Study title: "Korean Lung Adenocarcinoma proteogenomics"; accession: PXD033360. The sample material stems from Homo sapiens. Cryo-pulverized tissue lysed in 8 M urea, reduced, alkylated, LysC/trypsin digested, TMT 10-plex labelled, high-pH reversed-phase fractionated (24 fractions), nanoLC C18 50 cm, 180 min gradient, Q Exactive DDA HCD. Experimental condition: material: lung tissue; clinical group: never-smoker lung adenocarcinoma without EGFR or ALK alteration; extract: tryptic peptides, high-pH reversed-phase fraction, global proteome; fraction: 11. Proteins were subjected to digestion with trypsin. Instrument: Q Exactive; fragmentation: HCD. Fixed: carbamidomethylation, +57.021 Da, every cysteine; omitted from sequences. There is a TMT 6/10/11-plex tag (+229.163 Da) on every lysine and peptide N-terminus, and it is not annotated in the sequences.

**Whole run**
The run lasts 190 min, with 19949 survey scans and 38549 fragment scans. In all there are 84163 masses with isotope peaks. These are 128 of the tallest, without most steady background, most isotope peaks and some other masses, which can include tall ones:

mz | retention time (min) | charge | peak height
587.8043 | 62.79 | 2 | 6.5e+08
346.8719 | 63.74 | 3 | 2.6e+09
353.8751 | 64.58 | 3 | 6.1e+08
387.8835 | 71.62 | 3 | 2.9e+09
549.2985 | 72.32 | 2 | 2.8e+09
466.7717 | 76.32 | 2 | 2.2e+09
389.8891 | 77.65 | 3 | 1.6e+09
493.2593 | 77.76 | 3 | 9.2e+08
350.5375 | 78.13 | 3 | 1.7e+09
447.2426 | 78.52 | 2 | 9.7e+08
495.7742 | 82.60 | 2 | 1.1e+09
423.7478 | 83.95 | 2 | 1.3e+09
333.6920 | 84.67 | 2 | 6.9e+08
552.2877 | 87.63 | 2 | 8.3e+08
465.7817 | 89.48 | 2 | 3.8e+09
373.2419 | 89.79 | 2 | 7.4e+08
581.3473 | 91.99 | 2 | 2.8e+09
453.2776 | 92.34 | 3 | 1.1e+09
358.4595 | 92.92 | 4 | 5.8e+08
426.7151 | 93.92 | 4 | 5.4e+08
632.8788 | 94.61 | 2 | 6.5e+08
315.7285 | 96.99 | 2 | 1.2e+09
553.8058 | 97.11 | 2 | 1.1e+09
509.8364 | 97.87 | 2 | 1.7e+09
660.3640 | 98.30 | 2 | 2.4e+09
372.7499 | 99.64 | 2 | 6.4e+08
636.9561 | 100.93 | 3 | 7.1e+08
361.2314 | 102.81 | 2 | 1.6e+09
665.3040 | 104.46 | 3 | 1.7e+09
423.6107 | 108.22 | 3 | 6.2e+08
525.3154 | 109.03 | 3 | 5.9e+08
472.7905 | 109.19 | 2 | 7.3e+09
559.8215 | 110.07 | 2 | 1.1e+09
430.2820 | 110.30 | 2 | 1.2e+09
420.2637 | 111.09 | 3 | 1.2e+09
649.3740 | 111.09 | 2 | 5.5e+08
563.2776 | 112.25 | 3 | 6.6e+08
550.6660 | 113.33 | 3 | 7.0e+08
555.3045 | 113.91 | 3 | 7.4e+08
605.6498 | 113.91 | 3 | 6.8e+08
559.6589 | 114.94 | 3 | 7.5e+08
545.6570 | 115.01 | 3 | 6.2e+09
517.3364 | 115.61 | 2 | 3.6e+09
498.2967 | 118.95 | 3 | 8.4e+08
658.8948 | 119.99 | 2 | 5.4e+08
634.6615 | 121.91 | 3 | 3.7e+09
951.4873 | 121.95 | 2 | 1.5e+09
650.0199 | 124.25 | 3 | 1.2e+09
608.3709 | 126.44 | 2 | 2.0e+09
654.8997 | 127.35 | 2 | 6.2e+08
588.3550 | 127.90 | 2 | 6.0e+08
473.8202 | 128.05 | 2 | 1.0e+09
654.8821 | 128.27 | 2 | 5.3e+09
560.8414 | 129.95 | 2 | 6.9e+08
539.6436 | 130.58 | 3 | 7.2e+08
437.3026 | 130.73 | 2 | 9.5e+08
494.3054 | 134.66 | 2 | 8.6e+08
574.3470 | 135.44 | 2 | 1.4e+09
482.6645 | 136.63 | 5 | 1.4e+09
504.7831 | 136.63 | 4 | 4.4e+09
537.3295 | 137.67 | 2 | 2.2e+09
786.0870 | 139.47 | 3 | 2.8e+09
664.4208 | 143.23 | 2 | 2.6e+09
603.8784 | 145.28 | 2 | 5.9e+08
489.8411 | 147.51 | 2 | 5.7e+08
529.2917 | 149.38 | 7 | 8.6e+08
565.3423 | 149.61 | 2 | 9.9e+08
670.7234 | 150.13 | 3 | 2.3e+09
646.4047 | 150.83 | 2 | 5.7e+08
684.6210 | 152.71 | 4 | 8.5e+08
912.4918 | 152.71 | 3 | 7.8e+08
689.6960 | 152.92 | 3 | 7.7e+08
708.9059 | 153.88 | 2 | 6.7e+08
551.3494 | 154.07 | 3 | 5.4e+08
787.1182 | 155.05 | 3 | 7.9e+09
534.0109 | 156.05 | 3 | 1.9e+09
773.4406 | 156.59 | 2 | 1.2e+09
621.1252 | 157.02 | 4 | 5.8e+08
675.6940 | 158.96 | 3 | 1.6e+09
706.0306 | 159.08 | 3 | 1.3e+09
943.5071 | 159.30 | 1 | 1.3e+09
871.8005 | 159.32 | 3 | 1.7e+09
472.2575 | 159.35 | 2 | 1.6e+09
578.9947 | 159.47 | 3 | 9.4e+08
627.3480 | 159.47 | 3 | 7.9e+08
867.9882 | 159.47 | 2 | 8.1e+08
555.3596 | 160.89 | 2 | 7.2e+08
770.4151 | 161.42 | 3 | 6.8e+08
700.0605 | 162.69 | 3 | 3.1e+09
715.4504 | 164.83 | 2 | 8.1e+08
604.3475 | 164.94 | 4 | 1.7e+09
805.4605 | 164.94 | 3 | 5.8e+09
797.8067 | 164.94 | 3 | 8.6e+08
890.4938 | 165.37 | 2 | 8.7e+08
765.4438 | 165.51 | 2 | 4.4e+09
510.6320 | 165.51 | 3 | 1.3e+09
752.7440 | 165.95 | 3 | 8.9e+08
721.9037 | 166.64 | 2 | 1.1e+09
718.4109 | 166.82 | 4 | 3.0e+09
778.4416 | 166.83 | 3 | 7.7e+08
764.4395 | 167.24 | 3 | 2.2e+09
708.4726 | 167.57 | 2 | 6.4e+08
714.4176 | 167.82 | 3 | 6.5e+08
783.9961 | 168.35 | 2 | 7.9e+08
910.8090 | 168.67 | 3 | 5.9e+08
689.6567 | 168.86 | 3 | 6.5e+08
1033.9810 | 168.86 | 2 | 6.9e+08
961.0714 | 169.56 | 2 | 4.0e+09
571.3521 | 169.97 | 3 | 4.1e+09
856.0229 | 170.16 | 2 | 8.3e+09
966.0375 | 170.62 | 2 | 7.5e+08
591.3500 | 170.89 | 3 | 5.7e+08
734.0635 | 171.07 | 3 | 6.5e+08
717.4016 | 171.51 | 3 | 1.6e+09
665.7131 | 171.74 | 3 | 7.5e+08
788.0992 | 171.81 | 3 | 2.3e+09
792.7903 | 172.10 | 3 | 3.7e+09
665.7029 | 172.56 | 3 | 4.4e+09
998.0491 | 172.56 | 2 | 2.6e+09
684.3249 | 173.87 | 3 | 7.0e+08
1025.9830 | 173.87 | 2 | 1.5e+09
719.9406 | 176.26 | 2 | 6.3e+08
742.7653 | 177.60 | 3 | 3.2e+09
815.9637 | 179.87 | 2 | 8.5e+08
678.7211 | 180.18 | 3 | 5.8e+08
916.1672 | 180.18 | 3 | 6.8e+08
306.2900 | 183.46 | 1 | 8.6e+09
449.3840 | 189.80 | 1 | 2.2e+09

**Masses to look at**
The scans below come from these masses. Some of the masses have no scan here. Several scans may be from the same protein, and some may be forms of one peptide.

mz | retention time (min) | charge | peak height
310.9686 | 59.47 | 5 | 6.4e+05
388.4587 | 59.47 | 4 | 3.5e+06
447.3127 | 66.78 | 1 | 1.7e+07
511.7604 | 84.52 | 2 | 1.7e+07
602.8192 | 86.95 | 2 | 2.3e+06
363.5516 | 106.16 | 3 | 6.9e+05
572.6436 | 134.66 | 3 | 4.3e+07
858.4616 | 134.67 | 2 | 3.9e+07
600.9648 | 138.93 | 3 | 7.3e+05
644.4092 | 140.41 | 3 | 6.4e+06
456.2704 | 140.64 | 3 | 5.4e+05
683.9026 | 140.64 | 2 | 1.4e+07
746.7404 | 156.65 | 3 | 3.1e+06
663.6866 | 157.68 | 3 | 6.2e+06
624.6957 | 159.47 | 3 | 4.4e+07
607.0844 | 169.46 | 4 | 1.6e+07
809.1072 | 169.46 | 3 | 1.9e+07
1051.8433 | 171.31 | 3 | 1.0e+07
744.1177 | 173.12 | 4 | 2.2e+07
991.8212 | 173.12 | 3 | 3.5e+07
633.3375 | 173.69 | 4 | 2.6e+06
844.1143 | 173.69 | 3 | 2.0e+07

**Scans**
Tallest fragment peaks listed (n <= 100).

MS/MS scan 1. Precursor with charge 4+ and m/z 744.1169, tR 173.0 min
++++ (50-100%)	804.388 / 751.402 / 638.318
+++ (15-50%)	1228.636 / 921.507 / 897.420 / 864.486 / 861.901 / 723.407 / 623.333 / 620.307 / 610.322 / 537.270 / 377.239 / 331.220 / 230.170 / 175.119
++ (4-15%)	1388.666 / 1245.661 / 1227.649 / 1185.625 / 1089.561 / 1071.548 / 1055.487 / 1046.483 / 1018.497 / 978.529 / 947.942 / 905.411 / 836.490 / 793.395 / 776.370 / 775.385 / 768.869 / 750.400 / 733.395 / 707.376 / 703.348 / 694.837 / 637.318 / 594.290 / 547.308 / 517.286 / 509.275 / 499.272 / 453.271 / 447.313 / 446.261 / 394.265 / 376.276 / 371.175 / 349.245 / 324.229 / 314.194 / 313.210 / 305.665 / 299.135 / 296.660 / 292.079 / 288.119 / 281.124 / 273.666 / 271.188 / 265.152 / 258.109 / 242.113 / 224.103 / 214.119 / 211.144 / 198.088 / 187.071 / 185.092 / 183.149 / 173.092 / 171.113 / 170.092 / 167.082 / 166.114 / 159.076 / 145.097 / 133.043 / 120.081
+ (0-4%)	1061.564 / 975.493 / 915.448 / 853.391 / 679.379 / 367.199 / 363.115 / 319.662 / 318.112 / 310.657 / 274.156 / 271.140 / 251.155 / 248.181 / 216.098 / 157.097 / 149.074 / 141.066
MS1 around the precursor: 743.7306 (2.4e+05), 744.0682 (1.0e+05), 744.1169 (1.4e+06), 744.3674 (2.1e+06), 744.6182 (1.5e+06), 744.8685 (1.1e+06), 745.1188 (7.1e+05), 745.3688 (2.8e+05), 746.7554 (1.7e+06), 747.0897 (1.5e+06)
Ranked matches:
* FCTLLGGTTADAMCPILEFEADRR [99%]
Source protein: V-type proton ATPase subunit d 1 (ATP6V0D1, P61421)
Assigned peaks: 120.081 = immonium F | 133.043 = immonium C(cam) | 141.066 = internal GT-H2O | 145.097 = internal TA-CO | 159.076 = internal GT | 166.114 = y2++ | 171.113 = internal LG | 173.092 = internal TA | 175.119 = y1+ | 183.149 = internal PI-CO | 187.071 = internal AD | 198.088 = internal GGT-H2O | 211.144 = internal PI | 216.098 = internal GGT | 230.170 = intact tag | 258.109 = internal ADA | 288.119 = internal TAD | 292.079 = internal MC | 313.210 = y2-H2O+ | 314.194 = y2-NH3+ | 318.112 = internal DAM | 324.229 = internal PIL | 331.220 = y2+ | 349.245 = a1+ | 363.115 = internal AMC | 371.175 = internal CPI | 377.239 = b1+ | 453.271 = internal PILE | 499.272 = y4-H2O+ | 509.275 = a2+ | 517.286 = y4+ | 537.270 = b2+ | 610.322 = a3+ | 620.307 = b3-H2O+ | 623.333 = y10++ | 638.318 = b3+ | 694.837 = y11-NH3++ | 703.348 = y11++ | 723.407 = a4+ | 733.395 = b4-H2O+ | 751.402 = b4+ | 768.869 = y12++ | 775.385 = y6-H2O+ | 776.370 = y6-NH3+ | 793.395 = y6+ | 804.388 = y13++ | 836.490 = a5+ | 853.391 = y14-NH3++ | 861.901 = y14++ | 864.486 = b5+ | 897.420 = y15++ | 905.411 = y7-NH3+ | 921.507 = b6+ | 947.942 = y16++ | 978.529 = b7+ | 1018.497 = y8-NH3+ | 1046.483 = y19-H2O++ | 1055.487 = y19++ | 1061.564 = b8-H2O+ | 1227.649 = y10-H2O+ | 1228.636 = y10-NH3+ | 1245.661 = y10+ | 1388.666 = y11-NH3+

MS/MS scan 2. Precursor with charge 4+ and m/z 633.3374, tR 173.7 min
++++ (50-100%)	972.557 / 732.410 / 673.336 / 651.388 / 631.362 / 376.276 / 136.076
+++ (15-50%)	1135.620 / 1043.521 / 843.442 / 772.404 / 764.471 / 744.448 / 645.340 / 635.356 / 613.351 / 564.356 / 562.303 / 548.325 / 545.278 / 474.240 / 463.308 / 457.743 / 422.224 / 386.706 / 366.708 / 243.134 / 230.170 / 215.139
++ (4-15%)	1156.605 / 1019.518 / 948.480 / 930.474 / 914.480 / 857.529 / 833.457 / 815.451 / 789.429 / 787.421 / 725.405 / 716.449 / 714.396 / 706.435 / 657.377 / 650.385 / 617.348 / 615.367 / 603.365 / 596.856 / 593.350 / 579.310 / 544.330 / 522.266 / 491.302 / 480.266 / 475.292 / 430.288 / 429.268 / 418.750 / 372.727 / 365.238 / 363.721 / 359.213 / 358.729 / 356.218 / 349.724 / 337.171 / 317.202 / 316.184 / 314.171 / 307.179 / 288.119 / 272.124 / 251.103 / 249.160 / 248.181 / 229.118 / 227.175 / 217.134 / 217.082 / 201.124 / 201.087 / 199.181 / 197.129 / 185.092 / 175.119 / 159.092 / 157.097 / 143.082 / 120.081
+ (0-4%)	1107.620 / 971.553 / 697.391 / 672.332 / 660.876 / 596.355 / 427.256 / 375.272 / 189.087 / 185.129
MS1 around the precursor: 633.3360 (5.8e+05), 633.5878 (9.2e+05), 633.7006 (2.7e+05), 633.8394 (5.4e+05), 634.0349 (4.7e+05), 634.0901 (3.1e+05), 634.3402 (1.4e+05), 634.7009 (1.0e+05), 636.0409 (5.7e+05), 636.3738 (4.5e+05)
Ranked matches:
* EDAQVAAEILEIADTPSGDK [99%]
Source protein: Annexin A6 (ANXA6, P08133)
Assigned peaks: 230.170 = intact tag | 272.124 = internal AAE | 288.119 = internal ADT | 314.171 = internal AEI | 356.218 = internal EIL | 359.213 = b1+ | 366.708 = y5++ | 376.276 = y1+ | 427.256 = internal AEIL | 474.240 = b2+ | 491.302 = y2+ | 545.278 = b3+ | 548.325 = y3+ | 617.348 = y4-H2O+ | 635.356 = y4+ | 645.340 = a4+ | 673.336 = b4+ | 714.396 = y5-H2O+ | 732.410 = y5+ | 772.404 = b5+ | 815.451 = y6-H2O+ | 833.457 = y6+ | 843.442 = b6+ | 914.480 = b7+ | 930.474 = y7-H2O+ | 948.480 = y7+ | 1019.518 = y8+ | 1043.521 = b8+ | 1156.605 = b9+
Looks chimeric with: SINSILDYISTSK, charge 3, m/z 633.70; its peaks: 430.288 = b2+ | 463.308 = y2+ | 544.330 = b3+ | 564.356 = y3+ | 631.362 = b4+ | 651.388 = y4+ | 744.448 = b5+ | 764.471 = y5+ | 857.529 = b6+ | 972.557 = b7+ | 1135.620 = b8+

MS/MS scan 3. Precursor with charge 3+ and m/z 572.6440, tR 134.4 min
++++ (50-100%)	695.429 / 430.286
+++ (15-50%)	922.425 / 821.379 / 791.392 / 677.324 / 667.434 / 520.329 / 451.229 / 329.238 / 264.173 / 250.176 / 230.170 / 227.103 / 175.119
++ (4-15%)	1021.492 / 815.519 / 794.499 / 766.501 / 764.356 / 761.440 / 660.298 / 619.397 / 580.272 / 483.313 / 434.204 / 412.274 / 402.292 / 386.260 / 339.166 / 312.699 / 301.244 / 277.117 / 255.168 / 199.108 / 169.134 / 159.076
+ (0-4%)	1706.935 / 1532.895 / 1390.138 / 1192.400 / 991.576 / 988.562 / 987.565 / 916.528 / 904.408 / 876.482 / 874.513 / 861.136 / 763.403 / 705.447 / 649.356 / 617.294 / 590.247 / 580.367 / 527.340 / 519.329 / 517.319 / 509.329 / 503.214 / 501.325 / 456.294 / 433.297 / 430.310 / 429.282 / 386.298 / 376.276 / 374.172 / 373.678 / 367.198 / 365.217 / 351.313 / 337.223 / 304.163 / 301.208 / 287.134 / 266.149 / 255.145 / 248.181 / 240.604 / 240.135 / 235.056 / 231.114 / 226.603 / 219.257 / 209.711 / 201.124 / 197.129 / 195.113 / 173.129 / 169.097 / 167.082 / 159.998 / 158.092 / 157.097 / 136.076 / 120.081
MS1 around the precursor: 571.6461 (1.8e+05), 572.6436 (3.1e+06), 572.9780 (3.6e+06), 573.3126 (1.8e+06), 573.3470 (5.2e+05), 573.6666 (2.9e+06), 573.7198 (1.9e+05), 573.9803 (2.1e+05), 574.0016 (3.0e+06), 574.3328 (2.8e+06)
Ranked matches:
* VTPPAVTGSPEFER [99%]
Source protein: Microsomal glutathione S-transferase 2 (MGST2, Q99735)
Assigned peaks: 120.081 = immonium F | 158.092 = y1-NH3+ | 159.076 = internal TG | 169.097 = internal PA | 173.129 = internal VT-CO | 175.119 = y1+ | 195.113 = internal PP | 199.108 = internal TP | 201.124 = internal VT | 227.103 = internal PE | 230.170 = intact tag | 266.149 = internal PPA | 277.117 = internal EF | 287.134 = y2-NH3+ | 301.244 = a1+ | 304.163 = y2+ | 329.238 = b1+ | 339.166 = y5++ | 365.217 = internal PPAV | 367.198 = internal TPPA | 373.678 = y6-H2O++ | 374.172 = y6-NH3++ | 402.292 = a2+ | 412.274 = b2-H2O+ | 430.286 = b2+ | 434.204 = y3-NH3+ | 451.229 = y3+ | 503.214 = internal PEFE | 509.329 = b3-H2O+ | 527.340 = b3+ | 580.272 = y4+ | 660.298 = y5-NH3+ | 667.434 = a5+ | 677.324 = y5+ | 695.429 = b5+ | 764.356 = y6+ | 766.501 = a6+ | 794.499 = b6+ | 821.379 = y7+ | 904.408 = y8-H2O+ | 922.425 = y8+ | 1021.492 = y9+

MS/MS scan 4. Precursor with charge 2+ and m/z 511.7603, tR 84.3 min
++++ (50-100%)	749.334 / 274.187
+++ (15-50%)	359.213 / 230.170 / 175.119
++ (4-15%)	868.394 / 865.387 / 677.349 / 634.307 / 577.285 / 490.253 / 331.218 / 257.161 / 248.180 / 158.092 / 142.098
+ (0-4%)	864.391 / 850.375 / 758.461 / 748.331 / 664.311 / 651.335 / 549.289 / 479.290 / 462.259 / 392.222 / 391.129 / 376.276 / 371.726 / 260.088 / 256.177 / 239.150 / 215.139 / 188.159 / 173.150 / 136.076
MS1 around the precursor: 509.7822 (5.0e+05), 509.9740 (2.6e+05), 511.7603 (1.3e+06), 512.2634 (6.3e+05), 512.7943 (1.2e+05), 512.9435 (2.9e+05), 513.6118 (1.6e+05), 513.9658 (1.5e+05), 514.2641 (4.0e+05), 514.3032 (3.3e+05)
Ranked matches:
* EMSGDVR [99%]
Source protein: Annexin A6 (ANXA6, P08133)
Assigned peaks: 158.092 = y1-NH3+ | 175.119 = y1+ | 230.170 = intact tag | 256.177 = y2-H2O+ | 257.161 = y2-NH3+ | 260.088 = internal SGD | 274.187 = y2+ | 331.218 = a1+ | 359.213 = b1+ | 391.129 = internal MSGD | 462.259 = a2+ | 490.253 = b2+ | 549.289 = a3+ | 577.285 = b3+ | 634.307 = b4+ | 664.311 = y6+ | 749.334 = b5+

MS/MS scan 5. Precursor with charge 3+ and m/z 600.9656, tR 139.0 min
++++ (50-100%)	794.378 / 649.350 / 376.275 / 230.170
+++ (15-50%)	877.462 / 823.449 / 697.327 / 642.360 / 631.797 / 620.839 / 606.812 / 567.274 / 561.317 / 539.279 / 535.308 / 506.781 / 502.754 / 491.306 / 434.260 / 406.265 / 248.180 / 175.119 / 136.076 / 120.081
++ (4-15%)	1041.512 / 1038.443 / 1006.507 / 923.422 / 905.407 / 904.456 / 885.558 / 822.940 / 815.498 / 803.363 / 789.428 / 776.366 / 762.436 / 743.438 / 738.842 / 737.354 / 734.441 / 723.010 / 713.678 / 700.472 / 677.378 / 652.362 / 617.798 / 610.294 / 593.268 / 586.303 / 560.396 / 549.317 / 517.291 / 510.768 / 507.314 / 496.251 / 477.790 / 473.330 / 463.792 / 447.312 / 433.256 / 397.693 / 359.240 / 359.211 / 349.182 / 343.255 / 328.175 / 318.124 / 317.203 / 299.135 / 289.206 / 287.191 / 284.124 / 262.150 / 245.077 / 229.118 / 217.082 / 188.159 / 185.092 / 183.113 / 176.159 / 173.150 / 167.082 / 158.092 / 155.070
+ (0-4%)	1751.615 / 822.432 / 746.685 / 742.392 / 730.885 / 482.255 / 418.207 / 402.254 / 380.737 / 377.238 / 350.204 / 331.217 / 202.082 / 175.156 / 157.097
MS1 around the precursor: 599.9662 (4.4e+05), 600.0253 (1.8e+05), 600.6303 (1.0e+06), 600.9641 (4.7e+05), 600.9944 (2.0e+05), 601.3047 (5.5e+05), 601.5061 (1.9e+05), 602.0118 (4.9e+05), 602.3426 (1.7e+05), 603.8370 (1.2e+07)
Ranked matches:
* GFTNLDEPSNFSSR selected as M+1 [99%]
Source protein: [F-actin]-monooxygenase MICAL2 (MICAL2, O94851)
Assigned peaks: 120.081 = immonium F | 157.097 = internal PS-CO | 158.092 = y1-NH3+ | 167.082 = internal PS-H2O | 175.119 = y1+ | 185.092 = internal PS | 202.082 = internal SN | 217.082 = internal DE-CO | 229.118 = internal LD | 230.170 = intact tag | 245.077 = internal DE | 262.150 = y2+ | 287.191 = b1+ | 299.135 = internal PSN | 349.182 = y3+ | 397.693 = y7++ | 406.265 = a2+ | 434.260 = b2+ | 496.251 = y4+ | 507.314 = a3+ | 535.308 = b3+ | 593.268 = y5-NH3+ | 610.294 = y5+ | 649.350 = b4+ | 697.327 = y6+ | 734.441 = a5+ | 762.436 = b5+ | 776.366 = y7-H2O+ | 794.378 = y7+ | 877.462 = b6+ | 905.407 = y8-H2O+ | 923.422 = y8+ | 1006.507 = b7+ | 1038.443 = y9+

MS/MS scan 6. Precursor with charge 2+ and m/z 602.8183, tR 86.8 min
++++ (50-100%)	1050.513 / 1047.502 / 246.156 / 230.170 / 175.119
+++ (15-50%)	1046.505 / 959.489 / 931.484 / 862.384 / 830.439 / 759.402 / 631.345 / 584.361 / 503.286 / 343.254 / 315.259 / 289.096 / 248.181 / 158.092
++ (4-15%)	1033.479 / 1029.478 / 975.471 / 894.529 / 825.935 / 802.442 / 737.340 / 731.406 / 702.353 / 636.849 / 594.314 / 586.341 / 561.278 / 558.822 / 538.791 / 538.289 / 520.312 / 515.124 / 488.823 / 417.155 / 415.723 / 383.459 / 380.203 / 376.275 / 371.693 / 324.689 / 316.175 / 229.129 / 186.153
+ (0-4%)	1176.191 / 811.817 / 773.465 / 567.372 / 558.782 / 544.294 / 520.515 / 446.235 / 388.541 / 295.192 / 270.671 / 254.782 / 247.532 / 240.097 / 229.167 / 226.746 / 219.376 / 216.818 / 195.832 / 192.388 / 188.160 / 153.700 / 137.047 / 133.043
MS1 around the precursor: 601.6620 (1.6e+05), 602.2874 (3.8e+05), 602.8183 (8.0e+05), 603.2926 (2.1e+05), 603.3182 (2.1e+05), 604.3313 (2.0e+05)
Ranked matches:
* LCQQAEAR [99%]
Source protein: SH3 domain-binding protein 5-like (SH3BP5L, Q7L8J4)
Assigned peaks: 133.043 = immonium C(cam) | 158.092 = y1-NH3+ | 175.119 = y1+ | 229.129 = y2-NH3+ | 230.170 = intact tag | 246.156 = y2+ | 289.096 = internal CQ | 315.259 = a1+ | 343.254 = b1+ | 417.155 = internal CQQ | 446.235 = y4+ | 503.286 = b2+ | 631.345 = b3+ | 702.353 = y6+ | 731.406 = a4+ | 759.402 = b4+ | 802.442 = a5+ | 830.439 = b5+ | 862.384 = y7+ | 931.484 = a6+ | 959.489 = b6+

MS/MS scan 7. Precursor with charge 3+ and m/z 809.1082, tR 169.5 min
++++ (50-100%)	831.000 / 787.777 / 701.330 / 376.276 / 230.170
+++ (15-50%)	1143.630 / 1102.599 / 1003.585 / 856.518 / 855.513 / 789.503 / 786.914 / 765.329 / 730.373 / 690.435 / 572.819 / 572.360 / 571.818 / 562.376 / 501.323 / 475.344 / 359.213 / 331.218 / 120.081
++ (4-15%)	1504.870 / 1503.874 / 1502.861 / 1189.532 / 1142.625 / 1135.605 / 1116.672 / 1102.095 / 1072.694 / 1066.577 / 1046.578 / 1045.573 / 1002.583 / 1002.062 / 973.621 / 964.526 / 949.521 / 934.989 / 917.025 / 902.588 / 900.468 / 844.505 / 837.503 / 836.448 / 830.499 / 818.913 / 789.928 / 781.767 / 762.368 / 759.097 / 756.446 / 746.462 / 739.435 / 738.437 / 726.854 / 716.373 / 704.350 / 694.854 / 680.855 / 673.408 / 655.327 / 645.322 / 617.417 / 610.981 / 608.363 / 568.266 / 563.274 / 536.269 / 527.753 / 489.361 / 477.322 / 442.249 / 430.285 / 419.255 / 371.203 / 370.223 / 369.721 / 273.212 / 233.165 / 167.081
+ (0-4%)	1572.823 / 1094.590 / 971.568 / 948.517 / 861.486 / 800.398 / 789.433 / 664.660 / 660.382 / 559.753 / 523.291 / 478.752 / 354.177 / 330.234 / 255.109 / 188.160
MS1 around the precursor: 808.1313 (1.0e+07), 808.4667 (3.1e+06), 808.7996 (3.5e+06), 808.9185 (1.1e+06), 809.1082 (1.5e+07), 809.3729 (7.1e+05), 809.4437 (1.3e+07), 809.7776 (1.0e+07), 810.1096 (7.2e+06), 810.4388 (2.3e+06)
Ranked matches:
* EM[Oxidation]SGDVRDAFVAIVQSVK [99%]
Source protein: Annexin A6 (ANXA6, P08133)
Assigned peaks: 120.081 = immonium F | 230.170 = intact tag | 331.218 = a1+ | 359.213 = b1+ | 371.203 = internal DVR | 376.276 = y1+ | 442.249 = b2-CH4SO+ | 475.344 = y2+ | 559.753 = b8-NH3++ | 562.376 = y3+ | 568.266 = b8++ | 673.408 = y4-NH3+ | 690.435 = y4+ | 701.330 = b5-CH4SO+ | 726.854 = b11++ | 762.368 = b12++ | 765.329 = b5+ | 787.777 = parent-CH4SO+++ | 789.503 = y5+ | 800.398 = b6-CH4SO+ | 818.913 = b13++ | 831.000 = y13++ | 902.588 = y6+ | 917.025 = y15++ | 973.621 = y7+ | 1072.694 = y8+ | 1189.532 = b9-NH3+ | 1572.823 = b13-CH4SO+

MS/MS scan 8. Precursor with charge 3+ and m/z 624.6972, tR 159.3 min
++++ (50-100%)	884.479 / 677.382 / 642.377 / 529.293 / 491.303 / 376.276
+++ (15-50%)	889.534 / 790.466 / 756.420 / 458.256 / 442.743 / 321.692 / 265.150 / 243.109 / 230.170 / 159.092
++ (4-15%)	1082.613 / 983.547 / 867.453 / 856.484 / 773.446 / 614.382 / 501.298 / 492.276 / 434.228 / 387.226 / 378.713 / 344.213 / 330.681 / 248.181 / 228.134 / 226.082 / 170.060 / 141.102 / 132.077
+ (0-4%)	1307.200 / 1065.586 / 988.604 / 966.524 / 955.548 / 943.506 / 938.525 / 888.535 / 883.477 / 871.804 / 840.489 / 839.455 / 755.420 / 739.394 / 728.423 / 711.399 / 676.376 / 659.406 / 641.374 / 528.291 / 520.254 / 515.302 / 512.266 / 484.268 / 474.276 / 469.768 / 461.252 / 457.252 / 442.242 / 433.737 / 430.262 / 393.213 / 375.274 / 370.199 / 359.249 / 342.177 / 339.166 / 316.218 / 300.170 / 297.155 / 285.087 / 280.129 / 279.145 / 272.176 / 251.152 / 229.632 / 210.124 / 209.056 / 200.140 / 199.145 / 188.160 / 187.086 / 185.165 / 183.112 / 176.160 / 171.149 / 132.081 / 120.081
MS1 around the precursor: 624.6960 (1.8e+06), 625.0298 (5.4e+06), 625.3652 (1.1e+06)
Ranked matches:
* NNALNQVVLWDK [99%]
Source protein: Signal peptidase complex subunit 3 (SPCS3, P61009)
Assigned peaks: 159.092 = immonium W | 171.149 = internal VV-CO | 199.145 = internal VV | 200.140 = internal LN-CO | 228.134 = internal LN | 230.170 = intact tag | 243.109 = internal NQ | 272.176 = internal LW-CO | 300.170 = internal LW | 316.218 = a1+ | 330.681 = y3-NH3++ | 342.177 = internal NQV | 344.213 = b1+ | 359.249 = y1-NH3+ | 376.276 = y1+ | 387.226 = y4-NH3++ | 430.262 = a2+ | 458.256 = b2+ | 474.276 = y2-NH3+ | 491.303 = y2+ | 501.298 = a3+ | 512.266 = b3-NH3+ | 529.293 = b3+ | 614.382 = a4+ | 642.377 = b4+ | 677.382 = y3+ | 728.423 = a5+ | 739.394 = b5-NH3+ | 756.420 = b5+ | 773.446 = y4-NH3+ | 790.466 = y4+ | 856.484 = a6+ | 867.453 = b6-NH3+ | 884.479 = b6+ | 889.534 = y5+ | 955.548 = a7+ | 966.524 = b7-NH3+ | 983.547 = b7+ | 988.604 = y6+ | 1065.586 = b8-NH3+ | 1082.613 = b8+

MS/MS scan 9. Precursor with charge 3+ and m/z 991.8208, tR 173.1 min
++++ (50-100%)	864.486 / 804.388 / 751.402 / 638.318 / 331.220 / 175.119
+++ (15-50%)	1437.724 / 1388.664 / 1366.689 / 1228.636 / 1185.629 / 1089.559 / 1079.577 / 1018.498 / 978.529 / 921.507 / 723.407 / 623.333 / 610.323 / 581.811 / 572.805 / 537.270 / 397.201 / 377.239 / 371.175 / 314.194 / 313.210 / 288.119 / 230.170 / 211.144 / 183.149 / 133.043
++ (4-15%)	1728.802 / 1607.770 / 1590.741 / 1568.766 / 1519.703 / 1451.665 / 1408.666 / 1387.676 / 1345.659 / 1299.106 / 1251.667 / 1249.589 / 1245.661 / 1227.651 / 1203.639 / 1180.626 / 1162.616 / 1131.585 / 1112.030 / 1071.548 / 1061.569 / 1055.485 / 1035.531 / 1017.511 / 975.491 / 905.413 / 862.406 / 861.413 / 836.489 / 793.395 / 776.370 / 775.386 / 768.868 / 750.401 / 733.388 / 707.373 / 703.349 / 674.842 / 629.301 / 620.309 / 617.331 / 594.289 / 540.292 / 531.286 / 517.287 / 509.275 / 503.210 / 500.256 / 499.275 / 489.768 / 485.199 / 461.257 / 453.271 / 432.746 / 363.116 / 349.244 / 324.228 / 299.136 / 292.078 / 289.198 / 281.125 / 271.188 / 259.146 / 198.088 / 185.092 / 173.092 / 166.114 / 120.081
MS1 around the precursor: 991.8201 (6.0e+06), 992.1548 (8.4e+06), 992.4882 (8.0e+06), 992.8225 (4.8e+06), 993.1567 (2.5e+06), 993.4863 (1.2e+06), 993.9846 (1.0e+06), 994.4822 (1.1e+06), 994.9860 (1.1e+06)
Same neutral mass as scan 1, in a different charge state and at about the same time. Shared peaks include scan 1's y4+, y6+, y10+, y10++, y11++, y12++, y13++ and y19++.
Ranked matches:
* FCTLLGGTTADAMCPILEFEADRR [99%]
Source protein: V-type proton ATPase subunit d 1 (ATP6V0D1, P61421)
Assigned peaks: 120.081 = immonium F | 133.043 = immonium C(cam) | 166.114 = y2++ | 173.092 = internal TA | 175.119 = y1+ | 183.149 = internal PI-CO | 211.144 = internal PI | 230.170 = intact tag | 259.146 = y4++ | 288.119 = internal TAD | 292.078 = internal MC | 313.210 = y2-H2O+ | 314.194 = y2-NH3+ | 324.228 = internal PIL | 331.220 = y2+ | 349.244 = a1+ | 363.116 = internal AMC | 371.175 = internal CPI | 377.239 = b1+ | 397.201 = y6++ | 453.271 = internal PILE | 499.275 = y4-H2O+ | 500.256 = y4-NH3+ | 509.275 = a2+ | 517.287 = y4+ | 537.270 = b2+ | 610.323 = a3+ | 620.309 = b3-H2O+ | 623.333 = y10++ | 629.301 = y5-NH3+ | 638.318 = b3+ | 703.349 = y11++ | 723.407 = a4+ | 733.388 = b4-H2O+ | 751.402 = b4+ | 768.868 = y12++ | 775.386 = y6-H2O+ | 776.370 = y6-NH3+ | 793.395 = y6+ | 804.388 = y13++ | 836.489 = a5+ | 864.486 = b5+ | 905.413 = y7-NH3+ | 921.507 = b6+ | 978.529 = b7+ | 1017.511 = y8-H2O+ | 1018.498 = y8-NH3+ | 1035.531 = y8+ | 1055.485 = y19++ | 1061.569 = b8-H2O+ | 1079.577 = b8+ | 1112.030 = y20++ | 1131.585 = y9-NH3+ | 1162.616 = b9-H2O+ | 1180.626 = b9+ | 1227.651 = y10-H2O+ | 1228.636 = y10-NH3+ | 1245.661 = y10+ | 1251.667 = b10+ | 1299.106 = y23++ | 1366.689 = b11+ | 1387.676 = y11-H2O+ | 1388.664 = y11-NH3+ | 1437.724 = b12+ | 1519.703 = y12-NH3+ | 1568.766 = b13+ | 1590.741 = y13-NH3+ | 1607.770 = y13+ | 1728.802 = b14+

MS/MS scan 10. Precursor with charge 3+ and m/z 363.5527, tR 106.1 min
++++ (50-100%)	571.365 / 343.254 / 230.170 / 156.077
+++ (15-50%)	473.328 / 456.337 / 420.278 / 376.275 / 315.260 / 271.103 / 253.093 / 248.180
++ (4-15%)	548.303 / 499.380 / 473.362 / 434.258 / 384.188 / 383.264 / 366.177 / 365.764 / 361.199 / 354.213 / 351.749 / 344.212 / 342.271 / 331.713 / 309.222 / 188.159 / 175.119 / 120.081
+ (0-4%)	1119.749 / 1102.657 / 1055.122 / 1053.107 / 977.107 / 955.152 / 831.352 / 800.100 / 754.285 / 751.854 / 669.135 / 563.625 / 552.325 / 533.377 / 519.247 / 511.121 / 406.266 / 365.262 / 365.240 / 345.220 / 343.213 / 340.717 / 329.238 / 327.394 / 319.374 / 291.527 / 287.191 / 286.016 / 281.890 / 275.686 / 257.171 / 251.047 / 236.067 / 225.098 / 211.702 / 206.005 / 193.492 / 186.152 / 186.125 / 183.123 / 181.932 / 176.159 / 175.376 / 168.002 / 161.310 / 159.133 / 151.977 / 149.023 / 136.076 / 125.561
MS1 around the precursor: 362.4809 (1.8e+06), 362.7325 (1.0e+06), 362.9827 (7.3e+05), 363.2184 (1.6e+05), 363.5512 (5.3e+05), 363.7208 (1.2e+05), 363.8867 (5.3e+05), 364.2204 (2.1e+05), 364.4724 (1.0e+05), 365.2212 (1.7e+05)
Ranked matches: unknown

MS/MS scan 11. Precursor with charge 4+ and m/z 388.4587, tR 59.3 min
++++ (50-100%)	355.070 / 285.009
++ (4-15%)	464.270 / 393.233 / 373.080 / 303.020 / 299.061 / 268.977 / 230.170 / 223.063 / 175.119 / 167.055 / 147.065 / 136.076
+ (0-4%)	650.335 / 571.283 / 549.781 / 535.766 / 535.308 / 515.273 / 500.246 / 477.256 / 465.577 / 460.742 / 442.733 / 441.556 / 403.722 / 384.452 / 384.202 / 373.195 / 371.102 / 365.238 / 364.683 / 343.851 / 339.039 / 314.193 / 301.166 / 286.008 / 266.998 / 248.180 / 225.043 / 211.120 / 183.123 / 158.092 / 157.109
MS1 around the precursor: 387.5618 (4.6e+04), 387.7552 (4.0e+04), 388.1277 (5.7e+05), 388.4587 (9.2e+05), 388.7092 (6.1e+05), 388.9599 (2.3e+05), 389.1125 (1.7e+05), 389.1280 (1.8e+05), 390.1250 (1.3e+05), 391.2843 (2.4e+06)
Ranked matches:
* YAADRNHYRR [99%]
Source protein: Y-box-binding protein 1 (YBX1, P67809)
Assigned peaks: 136.076 = immonium Y | 157.109 = y1-H2O+ | 158.092 = y1-NH3+ | 175.119 = y1+ | 211.120 = y4+++ | 230.170 = intact tag | 301.166 = y6+++ | 314.193 = y2-NH3+ | 364.683 = y5-NH3++ | 365.238 = a1+ | 373.195 = y5++ | 384.202 = parent-NH3++++ | 384.452 = parent-NH3++++ isotope | 393.233 = b1+ | 403.722 = b5++ | 442.733 = y6-NH3++ | 460.742 = b6++ | 464.270 = b2+ | 477.256 = y3-NH3+ | 500.246 = y7-NH3++ | 535.308 = b3+ | 535.766 = y8-NH3++ | 571.283 = y9-NH3++ | 650.335 = b4+

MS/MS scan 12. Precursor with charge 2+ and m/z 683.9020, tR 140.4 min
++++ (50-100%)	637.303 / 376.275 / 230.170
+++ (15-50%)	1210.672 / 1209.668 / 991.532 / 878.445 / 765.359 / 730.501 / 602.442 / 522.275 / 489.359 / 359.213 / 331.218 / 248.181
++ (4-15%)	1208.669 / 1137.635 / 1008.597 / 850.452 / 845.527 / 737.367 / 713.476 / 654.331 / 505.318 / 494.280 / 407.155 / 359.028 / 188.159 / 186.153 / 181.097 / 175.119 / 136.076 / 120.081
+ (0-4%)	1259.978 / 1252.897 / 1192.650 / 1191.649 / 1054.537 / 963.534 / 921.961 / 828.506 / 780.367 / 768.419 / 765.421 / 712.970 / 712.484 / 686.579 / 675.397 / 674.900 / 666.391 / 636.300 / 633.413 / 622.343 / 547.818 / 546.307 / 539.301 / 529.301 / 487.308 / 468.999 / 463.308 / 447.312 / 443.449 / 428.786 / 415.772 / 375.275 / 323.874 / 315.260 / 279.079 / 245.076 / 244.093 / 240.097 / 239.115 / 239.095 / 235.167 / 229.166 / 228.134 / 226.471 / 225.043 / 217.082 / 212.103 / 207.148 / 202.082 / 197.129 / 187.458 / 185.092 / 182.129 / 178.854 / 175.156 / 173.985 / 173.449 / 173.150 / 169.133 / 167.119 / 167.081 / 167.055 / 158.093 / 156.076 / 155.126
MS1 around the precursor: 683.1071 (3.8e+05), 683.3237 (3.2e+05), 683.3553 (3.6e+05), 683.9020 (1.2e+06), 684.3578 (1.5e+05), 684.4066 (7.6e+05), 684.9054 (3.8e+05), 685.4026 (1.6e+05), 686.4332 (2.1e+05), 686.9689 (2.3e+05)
Ranked matches:
* EYDQLLK [99%]
Source protein: B-cell receptor-associated protein 29 (BCAP29, Q9UHQ4)
Assigned peaks: 136.076 = immonium Y | 230.170 = intact tag | 244.093 = internal DQ | 331.218 = a1+ | 359.213 = b1+ | 376.275 = y1+ | 407.155 = internal YDQ | 489.359 = y2+ | 494.280 = a2+ | 522.275 = b2+ | 602.442 = y3+ | 637.303 = b3+ | 674.900 = parent-H2O++ | 675.397 = parent-H2O++ isotope | 713.476 = y4-NH3+ | 730.501 = y4+ | 737.367 = a4+ | 765.359 = b4+ | 828.506 = y5-NH3+ | 845.527 = y5+ | 850.452 = a5+ | 878.445 = b5+ | 963.534 = a6+ | 991.532 = b6+ | 1008.597 = y6+

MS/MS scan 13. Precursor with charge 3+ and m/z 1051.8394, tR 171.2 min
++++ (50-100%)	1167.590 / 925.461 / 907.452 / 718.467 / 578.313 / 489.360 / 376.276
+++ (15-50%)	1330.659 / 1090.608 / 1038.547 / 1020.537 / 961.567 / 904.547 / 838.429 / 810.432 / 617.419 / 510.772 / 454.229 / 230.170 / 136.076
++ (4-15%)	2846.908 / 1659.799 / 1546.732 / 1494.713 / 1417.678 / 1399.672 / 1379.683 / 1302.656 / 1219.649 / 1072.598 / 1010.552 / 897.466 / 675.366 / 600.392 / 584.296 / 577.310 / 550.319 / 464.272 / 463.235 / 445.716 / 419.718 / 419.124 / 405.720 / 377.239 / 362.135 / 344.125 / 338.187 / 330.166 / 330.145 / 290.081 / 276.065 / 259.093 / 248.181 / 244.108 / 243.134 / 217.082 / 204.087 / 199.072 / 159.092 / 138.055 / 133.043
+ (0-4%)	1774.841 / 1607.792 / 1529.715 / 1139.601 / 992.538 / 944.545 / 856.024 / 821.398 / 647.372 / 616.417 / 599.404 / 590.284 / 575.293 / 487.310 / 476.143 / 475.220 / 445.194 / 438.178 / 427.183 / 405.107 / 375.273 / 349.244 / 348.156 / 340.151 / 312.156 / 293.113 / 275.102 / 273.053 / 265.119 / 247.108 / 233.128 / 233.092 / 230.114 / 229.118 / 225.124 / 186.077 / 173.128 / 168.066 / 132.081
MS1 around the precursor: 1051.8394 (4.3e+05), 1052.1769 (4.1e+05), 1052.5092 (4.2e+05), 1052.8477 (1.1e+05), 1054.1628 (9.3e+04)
Ranked matches:
* FSNPYSIEYSELDCEEGWTQLK [99%]
Source protein: Interferon-induced protein with tetratricopeptide repeats 3 (IFIT3, O14879)
Assigned peaks: 133.043 = immonium C(cam) | 136.076 = immonium Y | 159.092 = immonium W | 199.072 = internal SE-H2O | 217.082 = internal SE | 225.124 = internal IE-H2O | 229.118 = internal LD | 230.114 = internal TQ | 230.170 = intact tag | 243.134 = internal IE | 244.108 = internal GW | 259.093 = internal EE | 265.119 = internal EY-CO | 275.102 = internal EY-H2O | 276.065 = internal DC | 290.081 = internal CE | 293.113 = internal EY | 312.156 = internal SIE-H2O | 330.145 = internal PYS-H2O | 330.166 = internal SIE | 348.156 = internal PYS | 349.244 = a1+ | 376.276 = y1+ | 377.239 = b1+ | 405.107 = internal DCE | 419.124 = internal CEE | 445.194 = internal SELD | 464.272 = b2+ | 476.143 = internal CEEG | 489.360 = y2+ | 550.319 = a3+ | 578.313 = b3+ | 590.284 = internal PYSIE | 599.404 = y3-H2O+ | 600.392 = y3-NH3+ | 617.419 = y3+ | 647.372 = a4+ | 675.366 = b4+ | 718.467 = y4+ | 810.432 = a5+ | 821.398 = b5-NH3+ | 838.429 = b5+ | 897.466 = a6+ | 904.547 = y5+ | 907.452 = b6-H2O+ | 925.461 = b6+ | 944.545 = y6-NH3+ | 961.567 = y6+ | 1010.552 = a7+ | 1020.537 = b7-H2O+ | 1038.547 = b7+ | 1072.598 = y7-H2O+ | 1090.608 = y7+ | 1139.601 = a8+ | 1167.590 = b8+ | 1219.649 = y8+ | 1302.656 = a9+ | 1330.659 = b9+ | 1379.683 = y9+ | 1399.672 = b10-H2O+ | 1417.678 = b10+ | 1494.713 = y10+ | 1546.732 = b11+ | 1607.792 = y11+ | 1659.799 = b12+ | 1774.841 = b13+

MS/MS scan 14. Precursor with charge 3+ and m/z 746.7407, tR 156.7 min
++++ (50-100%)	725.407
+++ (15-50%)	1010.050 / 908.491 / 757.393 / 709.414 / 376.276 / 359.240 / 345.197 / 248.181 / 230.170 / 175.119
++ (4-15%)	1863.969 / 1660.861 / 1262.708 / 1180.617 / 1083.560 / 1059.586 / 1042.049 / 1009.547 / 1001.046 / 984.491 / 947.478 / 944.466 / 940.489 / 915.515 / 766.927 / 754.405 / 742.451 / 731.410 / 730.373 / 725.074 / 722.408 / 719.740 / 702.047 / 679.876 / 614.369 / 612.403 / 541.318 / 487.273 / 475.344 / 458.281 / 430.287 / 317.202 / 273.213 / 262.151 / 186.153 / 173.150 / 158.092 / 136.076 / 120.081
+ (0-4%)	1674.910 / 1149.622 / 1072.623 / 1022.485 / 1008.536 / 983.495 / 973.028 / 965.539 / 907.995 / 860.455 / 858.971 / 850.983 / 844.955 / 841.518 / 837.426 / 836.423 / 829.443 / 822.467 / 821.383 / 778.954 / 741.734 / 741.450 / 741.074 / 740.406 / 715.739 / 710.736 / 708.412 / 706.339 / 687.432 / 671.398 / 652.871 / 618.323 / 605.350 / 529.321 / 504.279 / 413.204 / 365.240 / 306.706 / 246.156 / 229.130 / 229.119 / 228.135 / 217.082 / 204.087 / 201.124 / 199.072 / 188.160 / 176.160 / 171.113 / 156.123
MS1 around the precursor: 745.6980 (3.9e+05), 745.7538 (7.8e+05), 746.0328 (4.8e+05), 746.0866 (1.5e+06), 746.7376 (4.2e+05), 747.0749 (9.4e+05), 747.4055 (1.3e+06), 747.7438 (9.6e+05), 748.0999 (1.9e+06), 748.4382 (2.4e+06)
Ranked matches:
* DLM[Oxidation]TDLKSEISGDLAR [99%]
Source protein: Annexin A6 (ANXA6, P08133)
Assigned peaks: 158.092 = y1-NH3+ | 175.119 = y1+ | 229.130 = y2-NH3+ | 230.170 = intact tag | 246.156 = y2+ | 317.202 = a1+ | 345.197 = b1+ | 359.240 = y3+ | 430.287 = a2+ | 458.281 = b2+ | 541.318 = b3-CH4SO+ | 618.323 = y6+ | 652.871 = y10++ | 709.414 = y11++ | 725.407 = parent-CH4SO+++ | 731.410 = y7+ | 754.405 = b9++ | 757.393 = b5-CH4SO+ | 766.927 = y12++ | 821.383 = b5+ | 860.455 = y8+ | 940.489 = b13++ | 947.478 = y9+

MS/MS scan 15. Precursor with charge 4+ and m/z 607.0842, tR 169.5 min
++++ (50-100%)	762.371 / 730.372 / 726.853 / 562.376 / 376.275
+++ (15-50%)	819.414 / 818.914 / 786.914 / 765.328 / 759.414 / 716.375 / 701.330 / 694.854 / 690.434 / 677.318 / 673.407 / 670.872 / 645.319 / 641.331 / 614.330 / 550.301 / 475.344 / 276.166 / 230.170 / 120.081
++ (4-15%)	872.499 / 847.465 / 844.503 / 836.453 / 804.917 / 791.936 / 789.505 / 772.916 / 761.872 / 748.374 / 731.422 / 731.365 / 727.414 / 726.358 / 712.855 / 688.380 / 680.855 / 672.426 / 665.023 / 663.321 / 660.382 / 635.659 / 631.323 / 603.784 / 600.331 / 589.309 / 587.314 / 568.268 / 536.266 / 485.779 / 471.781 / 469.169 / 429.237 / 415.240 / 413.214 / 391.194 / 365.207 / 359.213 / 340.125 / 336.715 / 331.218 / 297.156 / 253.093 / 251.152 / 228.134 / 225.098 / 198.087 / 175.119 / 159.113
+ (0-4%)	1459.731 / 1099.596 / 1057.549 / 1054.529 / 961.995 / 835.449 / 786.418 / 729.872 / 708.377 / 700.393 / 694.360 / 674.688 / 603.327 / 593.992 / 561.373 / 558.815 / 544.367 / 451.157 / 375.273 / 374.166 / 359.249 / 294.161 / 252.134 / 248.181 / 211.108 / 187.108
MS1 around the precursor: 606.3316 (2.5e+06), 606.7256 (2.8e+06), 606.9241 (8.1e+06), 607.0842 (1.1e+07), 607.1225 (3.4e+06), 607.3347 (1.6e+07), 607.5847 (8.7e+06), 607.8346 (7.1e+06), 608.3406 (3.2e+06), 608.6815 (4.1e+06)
The same neutral mass as scan 7, in a different charge state and at about the same time. Recurring here: that scan's b11++, b12++, b13++, y1+, y2+, y3+, y4+ and y5+.
Ranked matches:
* EM[Oxidation]SGDVRDAFVAIVQSVK [99%]
Source protein: Annexin A6 (ANXA6, P08133)
Assigned peaks: 120.081 = immonium F | 159.113 = internal SV-CO | 187.108 = internal SV | 228.134 = internal VQ | 230.170 = intact tag | 331.218 = a1+ | 336.715 = y4-H2O++ | 359.213 = b1+ | 359.249 = y1-NH3+ | 376.275 = y1+ | 475.344 = y2+ | 544.367 = y3-H2O+ | 562.376 = y3+ | 568.268 = b8++ | 603.784 = b9++ | 672.426 = y4-H2O+ | 673.407 = y4-NH3+ | 677.318 = b10++ | 690.434 = y4+ | 701.330 = b5-CH4SO+ | 726.853 = b11++ | 762.371 = b12++ | 765.328 = b5+ | 789.505 = y5+ | 818.914 = b13++ | 819.414 = b13++ isotope | 1459.731 = b12-CH4SO+

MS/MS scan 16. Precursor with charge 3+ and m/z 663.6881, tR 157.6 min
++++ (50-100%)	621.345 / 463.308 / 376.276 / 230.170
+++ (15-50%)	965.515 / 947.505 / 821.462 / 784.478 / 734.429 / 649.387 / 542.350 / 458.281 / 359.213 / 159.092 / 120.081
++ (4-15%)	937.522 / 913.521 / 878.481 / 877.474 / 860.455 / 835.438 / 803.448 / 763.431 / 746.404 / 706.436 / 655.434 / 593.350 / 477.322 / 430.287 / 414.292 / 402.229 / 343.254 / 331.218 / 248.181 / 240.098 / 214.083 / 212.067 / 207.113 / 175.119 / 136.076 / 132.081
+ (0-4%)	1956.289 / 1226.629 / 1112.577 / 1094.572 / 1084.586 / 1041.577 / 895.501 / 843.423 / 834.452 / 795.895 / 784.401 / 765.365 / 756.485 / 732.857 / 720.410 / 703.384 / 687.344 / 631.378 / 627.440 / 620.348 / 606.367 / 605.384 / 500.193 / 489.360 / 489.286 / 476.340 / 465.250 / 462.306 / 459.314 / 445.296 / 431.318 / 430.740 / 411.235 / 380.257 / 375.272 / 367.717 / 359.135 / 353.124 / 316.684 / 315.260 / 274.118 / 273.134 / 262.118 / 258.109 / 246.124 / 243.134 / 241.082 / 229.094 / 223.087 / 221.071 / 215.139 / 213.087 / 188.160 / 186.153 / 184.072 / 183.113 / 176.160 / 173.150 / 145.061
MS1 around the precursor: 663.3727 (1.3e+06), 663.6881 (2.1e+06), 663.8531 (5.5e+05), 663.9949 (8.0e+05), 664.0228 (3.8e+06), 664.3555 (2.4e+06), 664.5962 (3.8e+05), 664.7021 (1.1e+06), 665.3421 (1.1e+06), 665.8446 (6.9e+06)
Ranked matches:
* EVYLSGSFNNWSK [99%]
Source protein: 5'-AMP-activated protein kinase subunit beta-1 (PRKAB1, Q9Y478)
Assigned peaks: 120.081 = immonium F | 136.076 = immonium Y | 145.061 = internal SG | 159.092 = immonium W | 229.094 = internal NN | 230.170 = intact tag | 246.124 = internal WS-CO | 262.118 = internal FN | 274.118 = internal WS | 316.684 = y3-NH3++ | 331.218 = a1+ | 359.213 = b1+ | 376.276 = y1+ | 430.287 = a2+ | 445.296 = y2-H2O+ | 458.281 = b2+ | 463.308 = y2+ | 593.350 = a3+ | 621.345 = b3+ | 631.378 = y3-H2O+ | 649.387 = y3+ | 706.436 = a4+ | 734.429 = b4+ | 746.404 = y4-NH3+ | 763.431 = y4+ | 803.448 = b5-H2O+ | 821.462 = b5+ | 877.474 = y5+ | 878.481 = b6+ | 937.522 = a7+ | 947.505 = b7-H2O+ | 965.515 = b7+ | 1084.586 = a8+ | 1094.572 = b8-H2O+ | 1112.577 = b8+ | 1226.629 = b9+

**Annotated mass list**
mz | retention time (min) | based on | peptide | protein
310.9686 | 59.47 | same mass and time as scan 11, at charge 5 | YAADRNHYRR | YBX1
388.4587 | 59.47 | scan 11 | YAADRNHYRR | YBX1
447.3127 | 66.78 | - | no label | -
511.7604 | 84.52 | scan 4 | EMSGDVR | ANXA6
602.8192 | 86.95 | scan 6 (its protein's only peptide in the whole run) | LCQQAEAR | SH3BP5L (rests on one peptide)
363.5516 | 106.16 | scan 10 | no label | -
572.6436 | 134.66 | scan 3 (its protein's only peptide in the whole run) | VTPPAVTGSPEFER | MGST2 (rests on one peptide)
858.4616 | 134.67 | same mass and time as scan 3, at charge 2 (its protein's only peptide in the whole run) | VTPPAVTGSPEFER | MGST2 (rests on one peptide)
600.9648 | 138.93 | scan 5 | GFTNLDEPSNFSSR selected as M+1 | MICAL2
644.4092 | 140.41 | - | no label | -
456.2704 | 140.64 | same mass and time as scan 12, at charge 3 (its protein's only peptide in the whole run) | EYDQLLK | BCAP29 (rests on one peptide)
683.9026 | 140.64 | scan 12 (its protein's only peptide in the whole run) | EYDQLLK | BCAP29 (rests on one peptide)
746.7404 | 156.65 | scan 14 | DLM[Oxidation]TDLKSEISGDLAR | ANXA6
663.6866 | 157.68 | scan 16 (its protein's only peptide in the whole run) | EVYLSGSFNNWSK | PRKAB1 (rests on one peptide)
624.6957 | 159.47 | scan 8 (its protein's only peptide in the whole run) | NNALNQVVLWDK | SPCS3 (rests on one peptide)
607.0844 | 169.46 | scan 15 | EM[Oxidation]SGDVRDAFVAIVQSVK | ANXA6
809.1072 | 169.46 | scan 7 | EM[Oxidation]SGDVRDAFVAIVQSVK | ANXA6
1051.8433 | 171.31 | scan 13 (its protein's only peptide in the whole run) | FSNPYSIEYSELDCEEGWTQLK | IFIT3 (rests on one peptide)
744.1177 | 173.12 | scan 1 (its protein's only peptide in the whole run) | FCTLLGGTTADAMCPILEFEADRR | ATP6V0D1 (rests on one peptide)
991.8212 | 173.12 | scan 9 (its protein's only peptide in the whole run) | FCTLLGGTTADAMCPILEFEADRR | ATP6V0D1 (rests on one peptide)
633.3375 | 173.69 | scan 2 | EDAQVAAEILEIADTPSGDK | ANXA6
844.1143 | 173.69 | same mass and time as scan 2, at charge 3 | EDAQVAAEILEIADTPSGDK | ANXA6

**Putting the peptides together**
- Scans 2, 4, 7, 14 and 15: 4 peptides of Annexin A6 (ANXA6, P08133). These scans cover residues 412-427, 521-540 and 581-598 of its 673 residues.